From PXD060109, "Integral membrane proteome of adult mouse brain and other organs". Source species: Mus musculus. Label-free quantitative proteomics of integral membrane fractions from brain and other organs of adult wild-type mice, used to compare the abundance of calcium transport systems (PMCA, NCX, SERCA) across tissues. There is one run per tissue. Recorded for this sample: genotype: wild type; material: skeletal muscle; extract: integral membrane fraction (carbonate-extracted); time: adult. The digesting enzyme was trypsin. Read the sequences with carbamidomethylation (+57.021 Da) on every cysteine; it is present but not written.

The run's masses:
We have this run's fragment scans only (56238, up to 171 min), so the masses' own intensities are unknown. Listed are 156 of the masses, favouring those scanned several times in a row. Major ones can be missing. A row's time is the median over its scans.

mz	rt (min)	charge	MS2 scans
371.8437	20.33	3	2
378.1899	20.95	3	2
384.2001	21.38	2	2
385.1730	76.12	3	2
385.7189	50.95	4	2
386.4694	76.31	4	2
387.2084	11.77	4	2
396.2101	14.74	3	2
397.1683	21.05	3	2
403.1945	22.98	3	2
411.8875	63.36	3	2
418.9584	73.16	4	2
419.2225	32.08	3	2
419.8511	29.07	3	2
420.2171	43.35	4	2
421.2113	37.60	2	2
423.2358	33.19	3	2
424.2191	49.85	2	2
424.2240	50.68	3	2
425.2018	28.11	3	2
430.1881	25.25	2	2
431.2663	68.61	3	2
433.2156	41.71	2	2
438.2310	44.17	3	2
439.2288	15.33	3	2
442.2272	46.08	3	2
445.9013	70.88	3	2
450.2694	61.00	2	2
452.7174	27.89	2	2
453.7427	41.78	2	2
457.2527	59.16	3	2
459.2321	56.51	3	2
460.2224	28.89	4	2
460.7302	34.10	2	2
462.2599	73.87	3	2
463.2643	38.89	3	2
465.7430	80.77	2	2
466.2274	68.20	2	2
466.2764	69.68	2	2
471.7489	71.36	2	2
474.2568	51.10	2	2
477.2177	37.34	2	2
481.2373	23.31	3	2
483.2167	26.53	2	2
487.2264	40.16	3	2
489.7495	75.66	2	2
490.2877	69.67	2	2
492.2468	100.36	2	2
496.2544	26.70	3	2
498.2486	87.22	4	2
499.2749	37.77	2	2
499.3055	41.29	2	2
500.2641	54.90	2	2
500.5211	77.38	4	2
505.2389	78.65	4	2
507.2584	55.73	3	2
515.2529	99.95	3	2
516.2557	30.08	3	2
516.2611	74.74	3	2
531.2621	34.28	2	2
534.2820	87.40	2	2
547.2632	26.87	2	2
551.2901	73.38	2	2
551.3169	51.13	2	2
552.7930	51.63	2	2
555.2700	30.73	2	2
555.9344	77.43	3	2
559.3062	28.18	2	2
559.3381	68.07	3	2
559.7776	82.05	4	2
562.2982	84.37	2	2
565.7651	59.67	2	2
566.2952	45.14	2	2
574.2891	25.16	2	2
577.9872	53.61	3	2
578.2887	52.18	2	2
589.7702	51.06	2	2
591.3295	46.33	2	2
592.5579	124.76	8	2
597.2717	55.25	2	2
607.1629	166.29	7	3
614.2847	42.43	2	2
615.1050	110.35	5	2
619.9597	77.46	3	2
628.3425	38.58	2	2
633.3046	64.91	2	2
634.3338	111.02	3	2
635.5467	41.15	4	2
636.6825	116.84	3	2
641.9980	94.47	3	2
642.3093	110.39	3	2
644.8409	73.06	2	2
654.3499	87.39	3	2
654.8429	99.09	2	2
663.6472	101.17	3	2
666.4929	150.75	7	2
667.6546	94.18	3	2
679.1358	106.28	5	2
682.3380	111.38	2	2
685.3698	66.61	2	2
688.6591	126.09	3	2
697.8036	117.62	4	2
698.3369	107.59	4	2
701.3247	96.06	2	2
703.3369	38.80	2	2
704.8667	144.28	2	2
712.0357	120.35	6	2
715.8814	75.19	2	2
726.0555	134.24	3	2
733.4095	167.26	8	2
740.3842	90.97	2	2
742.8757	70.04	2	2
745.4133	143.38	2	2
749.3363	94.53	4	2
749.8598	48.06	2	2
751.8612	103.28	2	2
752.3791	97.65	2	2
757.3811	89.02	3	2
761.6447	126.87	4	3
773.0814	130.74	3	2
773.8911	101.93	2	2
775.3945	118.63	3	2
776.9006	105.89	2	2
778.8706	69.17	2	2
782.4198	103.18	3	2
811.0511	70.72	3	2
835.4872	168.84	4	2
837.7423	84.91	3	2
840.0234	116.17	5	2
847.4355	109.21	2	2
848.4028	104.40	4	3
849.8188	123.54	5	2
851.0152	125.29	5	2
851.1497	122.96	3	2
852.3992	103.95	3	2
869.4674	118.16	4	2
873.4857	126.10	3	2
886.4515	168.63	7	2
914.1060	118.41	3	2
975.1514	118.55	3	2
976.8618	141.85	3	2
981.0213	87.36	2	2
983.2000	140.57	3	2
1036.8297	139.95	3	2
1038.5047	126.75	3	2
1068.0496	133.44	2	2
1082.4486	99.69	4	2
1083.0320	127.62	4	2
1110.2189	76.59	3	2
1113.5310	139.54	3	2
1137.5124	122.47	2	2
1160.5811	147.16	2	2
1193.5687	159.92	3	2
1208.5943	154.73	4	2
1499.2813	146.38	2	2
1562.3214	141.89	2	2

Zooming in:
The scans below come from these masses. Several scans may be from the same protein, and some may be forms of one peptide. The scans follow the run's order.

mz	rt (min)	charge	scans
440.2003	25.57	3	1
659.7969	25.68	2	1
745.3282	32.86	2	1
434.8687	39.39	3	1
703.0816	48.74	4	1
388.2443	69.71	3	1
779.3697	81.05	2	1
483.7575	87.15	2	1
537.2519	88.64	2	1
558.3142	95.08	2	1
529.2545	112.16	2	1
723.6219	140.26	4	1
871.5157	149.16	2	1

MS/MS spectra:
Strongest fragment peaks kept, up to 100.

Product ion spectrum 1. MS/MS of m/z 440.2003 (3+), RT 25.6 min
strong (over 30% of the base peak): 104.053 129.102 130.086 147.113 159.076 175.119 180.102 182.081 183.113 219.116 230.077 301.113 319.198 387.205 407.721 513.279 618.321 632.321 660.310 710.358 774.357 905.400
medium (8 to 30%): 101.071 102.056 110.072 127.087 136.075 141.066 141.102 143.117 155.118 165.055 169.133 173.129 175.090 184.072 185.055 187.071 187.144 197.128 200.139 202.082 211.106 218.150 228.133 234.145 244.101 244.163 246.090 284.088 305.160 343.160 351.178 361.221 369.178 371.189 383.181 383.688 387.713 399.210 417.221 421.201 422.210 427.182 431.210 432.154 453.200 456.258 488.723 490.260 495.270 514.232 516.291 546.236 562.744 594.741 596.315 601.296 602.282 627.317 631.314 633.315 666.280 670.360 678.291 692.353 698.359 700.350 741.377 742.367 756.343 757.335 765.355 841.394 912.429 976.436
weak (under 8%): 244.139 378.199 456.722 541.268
Proposed sequence: INDAMNM[+15.9949]GHTAK
Match confidence: high
Not ruled out: none found
Source protein: Ubiquinone biosynthesis protein COQ9, mitochondrial (Coq9, Q8K1Z0)
Peak identities: immonium M at 104.053 | immonium H at 110.072 | y1-H2O at 129.102 | y1-NH3 at 130.086 | y1 at 147.113 | a2 at 200.139 | b2-NH3 at 211.106 | y2 at 218.150 | b2 at 228.133 | internal NDA at 301.113 | y3 at 319.198 | b3 at 343.160 | y8-CH4SO^2 at 421.201 | internal NDAM at 432.154 | y8^2 at 453.200 | y4 at 456.258 | y9-CH4SO^2 at 456.722 | y9^2 at 488.723 | y5-H2O at 495.270 | y5 at 513.279 | y10-CH4SO^2 at 514.232 | y10^2 at 546.236 | y11-NH3^2 at 594.741 | y6-CH4SO at 596.315 | y6 at 660.310 | y7-CH4SO at 710.358 | y7-H2O at 756.343 | y7-NH3 at 757.335 | y7 at 774.357 | y8-CH4SO at 841.394 | y8 at 905.400 | y9 at 976.436

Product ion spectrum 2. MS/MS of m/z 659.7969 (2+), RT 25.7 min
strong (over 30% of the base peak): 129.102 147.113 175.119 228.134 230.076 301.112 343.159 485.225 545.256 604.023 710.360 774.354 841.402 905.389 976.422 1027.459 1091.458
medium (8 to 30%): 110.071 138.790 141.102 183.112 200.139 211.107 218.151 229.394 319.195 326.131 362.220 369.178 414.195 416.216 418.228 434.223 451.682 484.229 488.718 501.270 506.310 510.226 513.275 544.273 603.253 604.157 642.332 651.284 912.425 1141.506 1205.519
The same neutral mass as scan 1, at another charge and at about the same time. The peaks in common include that scan's y1, y2, y3, y5, y7, y8, y9 and y9^2.
Proposed sequence: INDAMNM[+15.9949]GHTAK
Match confidence: high
Not ruled out: none found
Source protein: Ubiquinone biosynthesis protein COQ9, mitochondrial (Coq9, Q8K1Z0)
Peak identities: immonium H at 110.071 | y1-H2O at 129.102 | y1 at 147.113 | a2 at 200.139 | b2-NH3 at 211.107 | y2 at 218.151 | b2 at 228.134 | internal ND at 230.076 | internal NDA at 301.112 | y3 at 319.195 | b3-NH3 at 326.131 | b3 at 343.159 | b4 at 414.195 | y9^2 at 488.718 | y5 at 513.275 | y11^2 at 603.253 | parent-NH3^2 at 651.284 | y7 at 774.354 | y8 at 905.389 | y9-CH4SO at 912.425 | y9 at 976.422 | y10-CH4SO at 1027.459 | y10 at 1091.458 | y11-CH4SO at 1141.506 | y11 at 1205.519

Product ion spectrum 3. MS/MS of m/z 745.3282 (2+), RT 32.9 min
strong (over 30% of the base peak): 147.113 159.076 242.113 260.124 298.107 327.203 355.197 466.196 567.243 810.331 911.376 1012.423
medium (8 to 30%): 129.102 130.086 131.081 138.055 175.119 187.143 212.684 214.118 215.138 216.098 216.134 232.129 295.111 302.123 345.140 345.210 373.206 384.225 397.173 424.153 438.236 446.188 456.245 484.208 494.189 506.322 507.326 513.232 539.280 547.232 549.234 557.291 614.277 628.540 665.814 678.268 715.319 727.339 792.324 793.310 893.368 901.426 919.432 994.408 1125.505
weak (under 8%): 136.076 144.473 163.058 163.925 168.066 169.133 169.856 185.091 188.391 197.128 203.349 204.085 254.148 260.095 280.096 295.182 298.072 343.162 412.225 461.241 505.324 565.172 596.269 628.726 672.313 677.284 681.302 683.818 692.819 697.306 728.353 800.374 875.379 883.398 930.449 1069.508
Proposed sequence: unknown

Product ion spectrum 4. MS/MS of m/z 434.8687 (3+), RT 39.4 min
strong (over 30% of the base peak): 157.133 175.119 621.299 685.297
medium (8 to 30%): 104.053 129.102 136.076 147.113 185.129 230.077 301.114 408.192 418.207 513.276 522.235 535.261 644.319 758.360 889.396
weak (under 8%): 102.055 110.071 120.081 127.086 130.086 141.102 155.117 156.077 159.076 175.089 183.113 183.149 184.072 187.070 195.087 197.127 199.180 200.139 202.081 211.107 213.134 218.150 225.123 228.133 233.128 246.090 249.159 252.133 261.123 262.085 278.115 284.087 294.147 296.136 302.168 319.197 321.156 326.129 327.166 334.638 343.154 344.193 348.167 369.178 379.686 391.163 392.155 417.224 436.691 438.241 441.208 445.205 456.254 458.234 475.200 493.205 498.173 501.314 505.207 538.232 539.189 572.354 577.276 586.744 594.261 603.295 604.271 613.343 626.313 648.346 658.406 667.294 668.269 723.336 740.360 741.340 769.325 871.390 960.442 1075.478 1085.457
Compared with scan 1, the neutral mass is about 15.99 Da lighter. The peaks in common include scan 1's b2, y1, y2, y3, y4 and y5. Shifted by that mass, divided by the ion's charge: scan 1's y6 to 644.319, y7 to 758.360, y8 to 889.396, y8^2 to 445.205, y9 to 960.442.
Proposed sequence: INDAMNMGHTAK
Match confidence: high
Not ruled out: none found
Source protein: Ubiquinone biosynthesis protein COQ9, mitochondrial (Coq9, Q8K1Z0)
Peak identities: immonium M at 104.053 | immonium H at 110.071 | y1-H2O at 129.102 | y1-NH3 at 130.086 | y1 at 147.113 | a2 at 200.139 | b2-NH3 at 211.107 | y2 at 218.150 | b2 at 228.133 | internal GHT at 296.136 | internal NDA at 301.114 | y3-NH3 at 302.168 | y3 at 319.197 | b3-NH3 at 326.129 | y7^2 at 379.686 | y8-NH3^2 at 436.691 | y4-H2O at 438.241 | y8^2 at 445.205 | y4 at 456.254 | y5 at 513.276 | y10^2 at 538.232 | y11-NH3^2 at 586.744 | y6-H2O at 626.313 | y6 at 644.319 | y7-H2O at 740.360 | y7-NH3 at 741.340 | y7 at 758.360 | y8-H2O at 871.390 | y8 at 889.396 | y9 at 960.442 | y10 at 1075.478 | b10 at 1085.457

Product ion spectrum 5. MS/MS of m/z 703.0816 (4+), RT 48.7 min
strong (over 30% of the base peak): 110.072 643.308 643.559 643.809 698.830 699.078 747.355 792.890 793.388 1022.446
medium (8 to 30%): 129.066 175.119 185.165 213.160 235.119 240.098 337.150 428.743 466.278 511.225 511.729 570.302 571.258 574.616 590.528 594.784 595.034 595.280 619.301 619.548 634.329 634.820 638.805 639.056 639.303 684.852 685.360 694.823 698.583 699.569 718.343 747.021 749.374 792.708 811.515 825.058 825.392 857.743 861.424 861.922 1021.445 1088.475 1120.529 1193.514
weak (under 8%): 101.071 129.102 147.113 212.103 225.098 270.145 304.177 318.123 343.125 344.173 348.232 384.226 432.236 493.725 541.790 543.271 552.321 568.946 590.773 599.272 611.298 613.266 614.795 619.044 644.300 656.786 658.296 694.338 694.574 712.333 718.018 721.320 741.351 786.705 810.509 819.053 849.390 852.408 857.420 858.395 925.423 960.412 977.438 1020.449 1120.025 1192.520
Proposed sequence: [-17.0265]-QQPPHSSSQQHSETQGPEFSRPPPR
Match confidence: high
Not ruled out: none found
Source protein: Ubiquinone biosynthesis protein COQ9, mitochondrial (Coq9, Q8K1Z0)
Peak identities: immonium Q at 101.071 | immonium H at 110.072 | y1 at 175.119 | a2 at 212.103 | b2 at 240.098 | b3 at 337.150 | y7^2 at 428.743 | y4 at 466.278 | y9^2 at 541.790 | a5 at 543.271 | y10^2 at 570.302 | b5 at 571.258 | y15^3 at 574.616 | b11^2 at 613.266 | y22^4 at 619.044 | y11^2 at 634.329 | y23^4 at 643.308 | y23^4 M+1 at 643.559 | y23^4 M+2 at 643.809 | b12^2 at 656.786 | b6 at 658.296 | y12^2 at 684.852 | parent-H2O^4 at 698.583 | parent-NH3^4 at 698.830 | parent-NH3^4 M+1 at 699.078 | y19^3 at 718.018 | y20^3 at 747.021 | y20^3 M+1 at 747.355 | y13^2 at 749.374 | y21^3 at 792.708 | y14^2 at 792.890 | y14^2 M+1 at 793.388 | y22^3 at 825.058 | y22^3 M+1 at 825.392 | y15-H2O^2 at 852.408 | y15^2 at 861.424 | y15^2 M+1 at 861.922 | b9 at 960.412 | b10 at 1088.475 | y20^2 at 1120.025 | y20^2 M+1 at 1120.529

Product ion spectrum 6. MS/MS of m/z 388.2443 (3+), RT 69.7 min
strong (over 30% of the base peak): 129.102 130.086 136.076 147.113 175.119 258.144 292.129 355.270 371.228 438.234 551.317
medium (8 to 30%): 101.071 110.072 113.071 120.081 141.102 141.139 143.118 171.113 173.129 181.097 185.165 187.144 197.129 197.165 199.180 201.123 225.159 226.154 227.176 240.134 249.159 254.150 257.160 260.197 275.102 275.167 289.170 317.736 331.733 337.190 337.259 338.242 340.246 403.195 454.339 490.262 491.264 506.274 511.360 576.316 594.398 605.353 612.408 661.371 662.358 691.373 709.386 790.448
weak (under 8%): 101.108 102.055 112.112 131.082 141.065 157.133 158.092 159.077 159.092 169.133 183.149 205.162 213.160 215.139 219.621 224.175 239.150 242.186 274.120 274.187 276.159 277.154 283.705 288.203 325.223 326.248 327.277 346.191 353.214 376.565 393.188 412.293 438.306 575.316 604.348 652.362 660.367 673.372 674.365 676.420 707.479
Proposed sequence: KLLVGTLYQK
Match confidence: high
Not ruled out: none found
Source protein: Serum paraoxonase/arylesterase 2 (Pon2, Q62086)
Peak identities: immonium Q at 101.071 | a1 at 101.108 | y1-H2O at 129.102 | y1-NH3 at 130.086 | immonium Y at 136.076 | y1 at 147.113 | b3-H2O^2 at 169.133 | y3^2 at 219.621 | b2-H2O at 224.175 | b2-NH3 at 225.159 | b2 at 242.186 | y2-H2O at 257.160 | y2-NH3 at 258.144 | y4^2 at 276.159 | a3 at 327.277 | b3-H2O at 337.259 | b3-NH3 at 338.242 | y6-H2O^2 at 346.191 | b3 at 355.270 | internal LVGT at 371.228 | y3 at 438.234 | b4 at 454.339 | b5 at 511.360 | y4 at 551.317 | b6-H2O at 594.398 | b6 at 612.408 | y5 at 652.362 | y6-H2O at 691.373 | b7-H2O at 707.479 | y6 at 709.386 | y7-H2O at 790.448

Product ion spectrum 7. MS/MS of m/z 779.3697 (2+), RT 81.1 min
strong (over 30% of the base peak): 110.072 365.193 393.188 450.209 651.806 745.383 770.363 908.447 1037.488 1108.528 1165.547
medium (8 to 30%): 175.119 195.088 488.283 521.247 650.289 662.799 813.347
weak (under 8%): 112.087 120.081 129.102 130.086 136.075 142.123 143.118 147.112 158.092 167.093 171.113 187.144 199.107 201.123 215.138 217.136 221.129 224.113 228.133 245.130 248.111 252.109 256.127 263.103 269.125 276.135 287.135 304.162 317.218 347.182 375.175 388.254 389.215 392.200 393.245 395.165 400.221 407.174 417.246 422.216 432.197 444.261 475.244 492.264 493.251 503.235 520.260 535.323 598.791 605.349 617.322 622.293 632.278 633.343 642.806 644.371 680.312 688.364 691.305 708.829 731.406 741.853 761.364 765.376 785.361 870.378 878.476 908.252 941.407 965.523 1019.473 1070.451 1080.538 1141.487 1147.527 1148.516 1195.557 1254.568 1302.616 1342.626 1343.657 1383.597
Proposed sequence: [+27.9949]-IGGHGAEYGAEALER
Match confidence: fairly high
Not ruled out: none found
Source protein: Hemoglobin subunit alpha (Hba, P01942) (or a close relative)
Peak identities: immonium H at 110.072 | immonium R-NH3 at 112.087 | immonium Y at 136.075 | y1-NH3 at 158.092 | internal GH-CO at 167.093 | a2 at 171.113 | y1 at 175.119 | internal GH at 195.088 | b2 at 199.107 | a3 at 228.133 | internal GGH at 252.109 | b3 at 256.127 | y2-NH3 at 287.135 | y2 at 304.162 | a4 at 365.193 | b4-H2O at 375.175 | b4 at 393.188 | internal HGAE at 395.165 | y3-NH3 at 400.221 | b8^2 at 407.174 | y3 at 417.246 | a5 at 422.216 | b5-H2O at 432.197 | b5 at 450.209 | y4 at 488.283 | a6 at 493.251 | b6-H2O at 503.235 | b6 at 521.247 | y5 at 617.322 | a7 at 622.293 | b7-H2O at 632.278 | y12-H2O^2 at 642.806 | b7 at 650.289 | y12^2 at 651.806 | y13^2 at 680.312 | y6 at 688.364 | y14^2 at 708.829 | y7 at 745.383 | parent-H2O^2 at 770.363 | a8 at 785.361 | b8 at 813.347 | b9 at 870.378 | y8 at 908.447 | b10 at 941.407 | y9-H2O at 1019.473 | y9 at 1037.488 | b11 at 1070.451 | y10 at 1108.528 | b12 at 1141.487 | y11-H2O at 1147.527 | y11-NH3 at 1148.516 | y11 at 1165.547 | b13 at 1254.568 | y12 at 1302.616

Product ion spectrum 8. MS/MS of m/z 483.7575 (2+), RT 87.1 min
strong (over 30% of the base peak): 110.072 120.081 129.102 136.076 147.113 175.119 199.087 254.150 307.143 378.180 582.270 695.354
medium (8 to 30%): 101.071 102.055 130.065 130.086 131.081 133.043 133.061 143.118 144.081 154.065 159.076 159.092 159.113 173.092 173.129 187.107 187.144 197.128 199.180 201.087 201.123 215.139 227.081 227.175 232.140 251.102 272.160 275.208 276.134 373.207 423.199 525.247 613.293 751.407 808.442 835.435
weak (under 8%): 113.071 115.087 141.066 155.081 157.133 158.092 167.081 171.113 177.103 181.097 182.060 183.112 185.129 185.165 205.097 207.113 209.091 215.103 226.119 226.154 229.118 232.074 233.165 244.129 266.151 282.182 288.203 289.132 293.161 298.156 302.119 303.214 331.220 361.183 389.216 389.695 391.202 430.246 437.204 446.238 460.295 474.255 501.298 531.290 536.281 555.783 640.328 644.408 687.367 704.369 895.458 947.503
Proposed sequence: ASILGFACK
Match confidence: high
Not ruled out: none found
Source protein: Glutamyl aminopeptidase (Enpep, P16406)
Peak identities: immonium F at 120.081 | y1-H2O at 129.102 | y1-NH3 at 130.086 | a2 at 131.081 | immonium C(cam) at 133.043 | b2-H2O at 141.066 | y1 at 147.113 | b2 at 159.076 | b3-H2O at 254.150 | b3 at 272.160 | internal GFA at 276.134 | y2-H2O at 289.132 | y2 at 307.143 | y3 at 378.180 | internal LGFA at 389.216 | y4 at 525.247 | y5 at 582.270 | y6 at 695.354 | y7 at 808.442

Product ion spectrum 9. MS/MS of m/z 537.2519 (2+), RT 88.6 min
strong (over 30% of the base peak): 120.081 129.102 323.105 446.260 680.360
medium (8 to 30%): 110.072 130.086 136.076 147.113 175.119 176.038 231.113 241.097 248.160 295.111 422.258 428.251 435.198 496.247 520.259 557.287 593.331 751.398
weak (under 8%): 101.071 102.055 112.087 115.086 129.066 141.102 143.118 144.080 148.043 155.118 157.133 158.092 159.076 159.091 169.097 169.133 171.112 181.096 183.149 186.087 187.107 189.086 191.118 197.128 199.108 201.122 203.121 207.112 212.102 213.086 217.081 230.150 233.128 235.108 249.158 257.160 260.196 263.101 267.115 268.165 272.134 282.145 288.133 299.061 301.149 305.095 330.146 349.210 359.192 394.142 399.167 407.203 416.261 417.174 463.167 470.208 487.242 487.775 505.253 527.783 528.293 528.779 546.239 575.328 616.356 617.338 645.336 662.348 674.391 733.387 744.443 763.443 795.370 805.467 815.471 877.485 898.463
Proposed sequence: [+27.9949]-M[+15.9949]FASFPTTK
Match confidence: fairly high
Not ruled out: none found
Source protein: Hemoglobin subunit alpha (Hba, P01942) (or a close relative)
Peak identities: immonium F at 120.081 | y1-H2O at 129.102 | y1-NH3 at 130.086 | y1 at 147.113 | a1 at 148.043 | internal AS at 159.076 | internal PT-CO at 171.112 | b1 at 176.038 | internal PT-H2O at 181.096 | internal PT at 199.108 | internal SF-CO at 207.112 | y2-H2O at 230.150 | internal SF at 235.108 | y2 at 248.160 | a2 at 295.111 | b2-H2O at 305.095 | b2 at 323.105 | b3-CH4SO at 330.146 | y3 at 349.210 | b3 at 394.142 | b4-CH4SO at 417.174 | y4-H2O at 428.251 | y4 at 446.260 | b4-H2O at 463.167 | parent-CH4SO^2 at 505.253 | y5 at 593.331 | y6-H2O at 662.348 | y6 at 680.360 | y7-H2O at 733.387 | y7 at 751.398 | y8 at 898.463

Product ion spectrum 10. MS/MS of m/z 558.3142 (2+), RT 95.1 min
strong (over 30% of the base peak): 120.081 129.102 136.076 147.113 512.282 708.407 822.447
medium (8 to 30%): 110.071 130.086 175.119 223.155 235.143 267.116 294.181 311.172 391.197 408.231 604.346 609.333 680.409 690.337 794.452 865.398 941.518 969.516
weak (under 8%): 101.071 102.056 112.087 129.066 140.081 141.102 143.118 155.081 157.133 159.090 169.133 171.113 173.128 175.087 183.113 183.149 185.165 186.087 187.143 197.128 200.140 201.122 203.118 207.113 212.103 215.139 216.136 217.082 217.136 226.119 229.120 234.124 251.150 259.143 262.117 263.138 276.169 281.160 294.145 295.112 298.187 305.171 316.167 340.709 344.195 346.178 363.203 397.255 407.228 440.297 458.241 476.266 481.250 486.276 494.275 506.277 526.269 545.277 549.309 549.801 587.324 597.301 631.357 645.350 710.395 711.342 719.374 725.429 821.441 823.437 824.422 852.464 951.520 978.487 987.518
Proposed sequence: [+27.9949]-LRVDPVNFK
Match confidence: fairly high
Not ruled out: none found
Source protein: Hemoglobin subunit alpha (Hba, P01942) (or a close relative)
Peak identities: immonium R-NH3 at 112.087 | immonium F at 120.081 | y1-H2O at 129.102 | y1-NH3 at 130.086 | y1 at 147.113 | internal PV-CO at 169.133 | internal PV at 197.128 | internal NF-CO at 234.124 | internal NF at 262.117 | y2-H2O at 276.169 | b2-NH3 at 281.160 | y2 at 294.181 | b2 at 298.187 | b5^2 at 305.171 | internal PVN at 311.172 | y3-NH3 at 391.197 | b3 at 397.255 | internal PVNF at 458.241 | b4-H2O at 494.275 | b4 at 512.282 | parent-H2O^2 at 549.309 | parent-NH3^2 at 549.801 | y5-NH3 at 587.324 | y5 at 604.346 | b5 at 609.333 | a6 at 680.409 | b6 at 708.407 | y6 at 719.374 | a7 at 794.452 | b7 at 822.447 | a8 at 941.518 | b8 at 969.516

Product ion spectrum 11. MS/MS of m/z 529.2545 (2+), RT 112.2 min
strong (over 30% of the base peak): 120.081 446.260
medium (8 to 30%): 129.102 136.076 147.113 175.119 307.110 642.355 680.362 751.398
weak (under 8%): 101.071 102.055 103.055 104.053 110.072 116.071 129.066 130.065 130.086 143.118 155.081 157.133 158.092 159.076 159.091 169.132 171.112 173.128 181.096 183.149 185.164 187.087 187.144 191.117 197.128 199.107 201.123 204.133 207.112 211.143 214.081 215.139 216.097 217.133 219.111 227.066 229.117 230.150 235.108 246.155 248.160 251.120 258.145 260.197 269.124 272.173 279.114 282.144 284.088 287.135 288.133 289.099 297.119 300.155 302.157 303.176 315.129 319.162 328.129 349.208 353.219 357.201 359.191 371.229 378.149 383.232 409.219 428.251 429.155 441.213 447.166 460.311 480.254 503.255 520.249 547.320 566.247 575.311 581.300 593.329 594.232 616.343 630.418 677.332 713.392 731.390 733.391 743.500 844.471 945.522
Relative to scan 9, this peptide measures about 15.99 Da lighter. Recurring here: scan 9's y1, y2, y3, y4, y5, y6 and y7. Moved by the same mass: that scan's b2 to 307.110, b3 to 378.149.
Proposed sequence: [+27.9949]-MFASFPTTK
Match confidence: medium
Not ruled out: none found
Source protein: Hemoglobin subunit alpha (Hba, P01942) (or a close relative), if the peptide is right
Peak identities: immonium M at 104.053 | immonium F at 120.081 | y1-H2O at 129.102 | y1-NH3 at 130.086 | y1 at 147.113 | internal AS at 159.076 | internal PT-CO at 171.112 | internal PT-H2O at 181.096 | internal FA-CO at 191.117 | internal PT at 199.107 | internal SF-CO at 207.112 | internal FA at 219.111 | y2-H2O at 230.150 | internal SF at 235.108 | y2 at 248.160 | a2 at 279.114 | internal PTT-H2O at 282.144 | b2-H2O at 289.099 | internal PTT at 300.155 | b2 at 307.110 | y3 at 349.208 | b3 at 378.149 | y4-H2O at 428.251 | y4 at 446.260 | b4-H2O at 447.166 | parent-H2O^2 at 520.249 | y5 at 593.329 | b5-H2O at 594.232 | y6 at 680.362 | y7-H2O at 733.391 | y7 at 751.398

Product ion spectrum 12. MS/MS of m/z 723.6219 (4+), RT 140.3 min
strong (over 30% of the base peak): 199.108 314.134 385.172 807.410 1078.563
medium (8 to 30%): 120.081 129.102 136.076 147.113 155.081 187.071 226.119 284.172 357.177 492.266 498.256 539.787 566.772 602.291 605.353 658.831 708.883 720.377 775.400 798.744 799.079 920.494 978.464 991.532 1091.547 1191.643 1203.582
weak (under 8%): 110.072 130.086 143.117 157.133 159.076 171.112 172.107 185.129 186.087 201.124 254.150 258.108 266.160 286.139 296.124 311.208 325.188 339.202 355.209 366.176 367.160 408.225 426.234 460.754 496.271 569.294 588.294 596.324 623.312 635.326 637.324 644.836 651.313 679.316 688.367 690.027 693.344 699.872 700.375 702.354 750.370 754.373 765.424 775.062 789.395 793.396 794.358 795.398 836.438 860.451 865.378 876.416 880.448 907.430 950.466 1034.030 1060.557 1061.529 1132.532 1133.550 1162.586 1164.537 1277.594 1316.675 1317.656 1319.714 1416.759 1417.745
Proposed sequence: [+27.9949]-VADALANAAGHLDDLPGALSALSDLHAHK
Match confidence: fairly high
Not ruled out: none found
Source protein: a variant or close relative of Hemoglobin subunit alpha (Hba, P01942)
Peak identities: immonium H at 110.072 | y1-H2O at 129.102 | y1-NH3 at 130.086 | y1 at 147.113 | internal PG at 155.081 | internal AL-CO at 157.133 | internal SA at 159.076 | a2 at 171.112 | internal AL at 185.129 | internal AN at 186.087 | internal AD at 187.071 | b2 at 199.108 | internal LS at 201.124 | internal PGA at 226.119 | internal ADA at 258.108 | y2-H2O at 266.160 | y2 at 284.172 | a3 at 286.139 | b3-H2O at 296.124 | b3 at 314.134 | internal LPGA at 339.202 | y3 at 355.209 | a4 at 357.177 | internal HLD at 366.176 | b4-H2O at 367.160 | b4 at 385.172 | internal PGALS at 426.234 | y8^2 at 460.754 | y4 at 492.266 | y9^2 at 496.271 | b5 at 498.256 | y10^2 at 539.787 | b6 at 569.294 | y11^2 at 596.324 | y5 at 605.353 | y14-H2O^2 at 699.872 | y14-NH3^2 at 700.375 | y14^2 at 708.883 | y6 at 720.377 | b8 at 754.373 | y15^2 at 765.424 | y23^3 at 775.062 | y23^3 M+1 at 775.400 | y7-H2O at 789.395 | y24^3 at 798.744 | y24^3 M+1 at 799.079 | y7 at 807.410 | y25^3 at 836.438 | y17^2 at 880.448 | y8 at 920.494 | y9 at 991.532 | y20^2 at 1034.030 | y10-H2O at 1060.557 | y10-NH3 at 1061.529 | y10 at 1078.563 | y11 at 1191.643 | y13 at 1319.714 | y14 at 1416.759

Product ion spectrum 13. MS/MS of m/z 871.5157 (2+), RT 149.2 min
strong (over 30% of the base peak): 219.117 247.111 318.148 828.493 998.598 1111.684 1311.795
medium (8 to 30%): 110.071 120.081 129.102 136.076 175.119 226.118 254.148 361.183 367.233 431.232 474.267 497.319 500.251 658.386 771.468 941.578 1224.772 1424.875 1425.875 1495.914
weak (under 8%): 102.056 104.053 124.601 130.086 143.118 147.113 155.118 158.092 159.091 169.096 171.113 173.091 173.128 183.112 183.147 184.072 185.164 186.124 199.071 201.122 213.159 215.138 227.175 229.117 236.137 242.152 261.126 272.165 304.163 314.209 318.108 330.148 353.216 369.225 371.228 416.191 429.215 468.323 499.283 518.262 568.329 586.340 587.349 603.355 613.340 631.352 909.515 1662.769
Proposed sequence: M[+15.9949]VALSLLGIGLALLGER
Match confidence: high
Not ruled out: none found
Source protein: Serum paraoxonase/arylesterase 2 (Pon2, Q62086)
Peak identities: immonium E at 102.056 | immonium M at 104.053 | internal VA-CO at 143.118 | y1-NH3 at 158.092 | internal VA at 171.113 | internal LS-CO at 173.128 | y1 at 175.119 | b2-CH4SO at 183.112 | internal LS at 201.122 | a2 at 219.117 | internal LL at 227.175 | internal GLA at 242.152 | b2 at 247.111 | b3-CH4SO at 254.148 | y2 at 304.163 | internal LSL at 314.209 | b3 at 318.148 | y3 at 361.183 | b4-CH4SO at 367.233 | internal VALS at 371.228 | b4 at 431.232 | y4 at 474.267 | b5-H2O at 500.251 | b5 at 518.262 | y5 at 587.349 | a6 at 603.355 | b6-H2O at 613.340 | b6 at 631.352 | y6 at 658.386 | y7 at 771.468 | y8 at 828.493 | y9 at 941.578 | y10 at 998.598 | y11 at 1111.684 | y12 at 1224.772 | y13 at 1311.795 | y14 at 1424.875 | y14 M+1 at 1425.875 | y15 at 1495.914

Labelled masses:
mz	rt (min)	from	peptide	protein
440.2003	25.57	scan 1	INDAMNM[+15.9949]GHTAK	Coq9
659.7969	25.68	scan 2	INDAMNM[+15.9949]GHTAK	Coq9
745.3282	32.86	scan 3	unknown	-
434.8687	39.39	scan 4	INDAMNMGHTAK	Coq9
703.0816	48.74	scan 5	[-17.0265]-QQPPHSSSQQHSETQGPEFSRPPPR	Coq9
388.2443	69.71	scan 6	KLLVGTLYQK	Pon2
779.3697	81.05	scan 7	[+27.9949]-IGGHGAEYGAEALER	Hba (or a close relative)
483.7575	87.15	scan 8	ASILGFACK	Enpep
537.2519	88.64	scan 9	[+27.9949]-M[+15.9949]FASFPTTK	Hba (or a close relative)
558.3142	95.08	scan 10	[+27.9949]-LRVDPVNFK	Hba (or a close relative)
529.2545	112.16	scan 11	[+27.9949]-MFASFPTTK (uncertain)	Hba (or a close relative), if the peptide is right
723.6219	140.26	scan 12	[+27.9949]-VADALANAAGHLDDLPGALSALSDLHAHK	a variant or close relative of Hba
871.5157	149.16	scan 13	M[+15.9949]VALSLLGIGLALLGER	Pon2

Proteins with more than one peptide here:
- Scans 1, 2, 4 and 5: 2 peptides of Ubiquinone biosynthesis protein COQ9, mitochondrial (Coq9, Q8K1Z0). These scans cover residues 52-76 and 272-283 of its 313 residues.
- Scans 6 and 13: 2 peptides of Serum paraoxonase/arylesterase 2 (Pon2, Q62086). These scans cover residues 4-20 and 339-348 of its 354 residues.
- Scans 7, 9, 10 and 12: 4 peptides of Hemoglobin subunit alpha (Hba, P01942) or of its close relatives. Scan 11 may belong here too.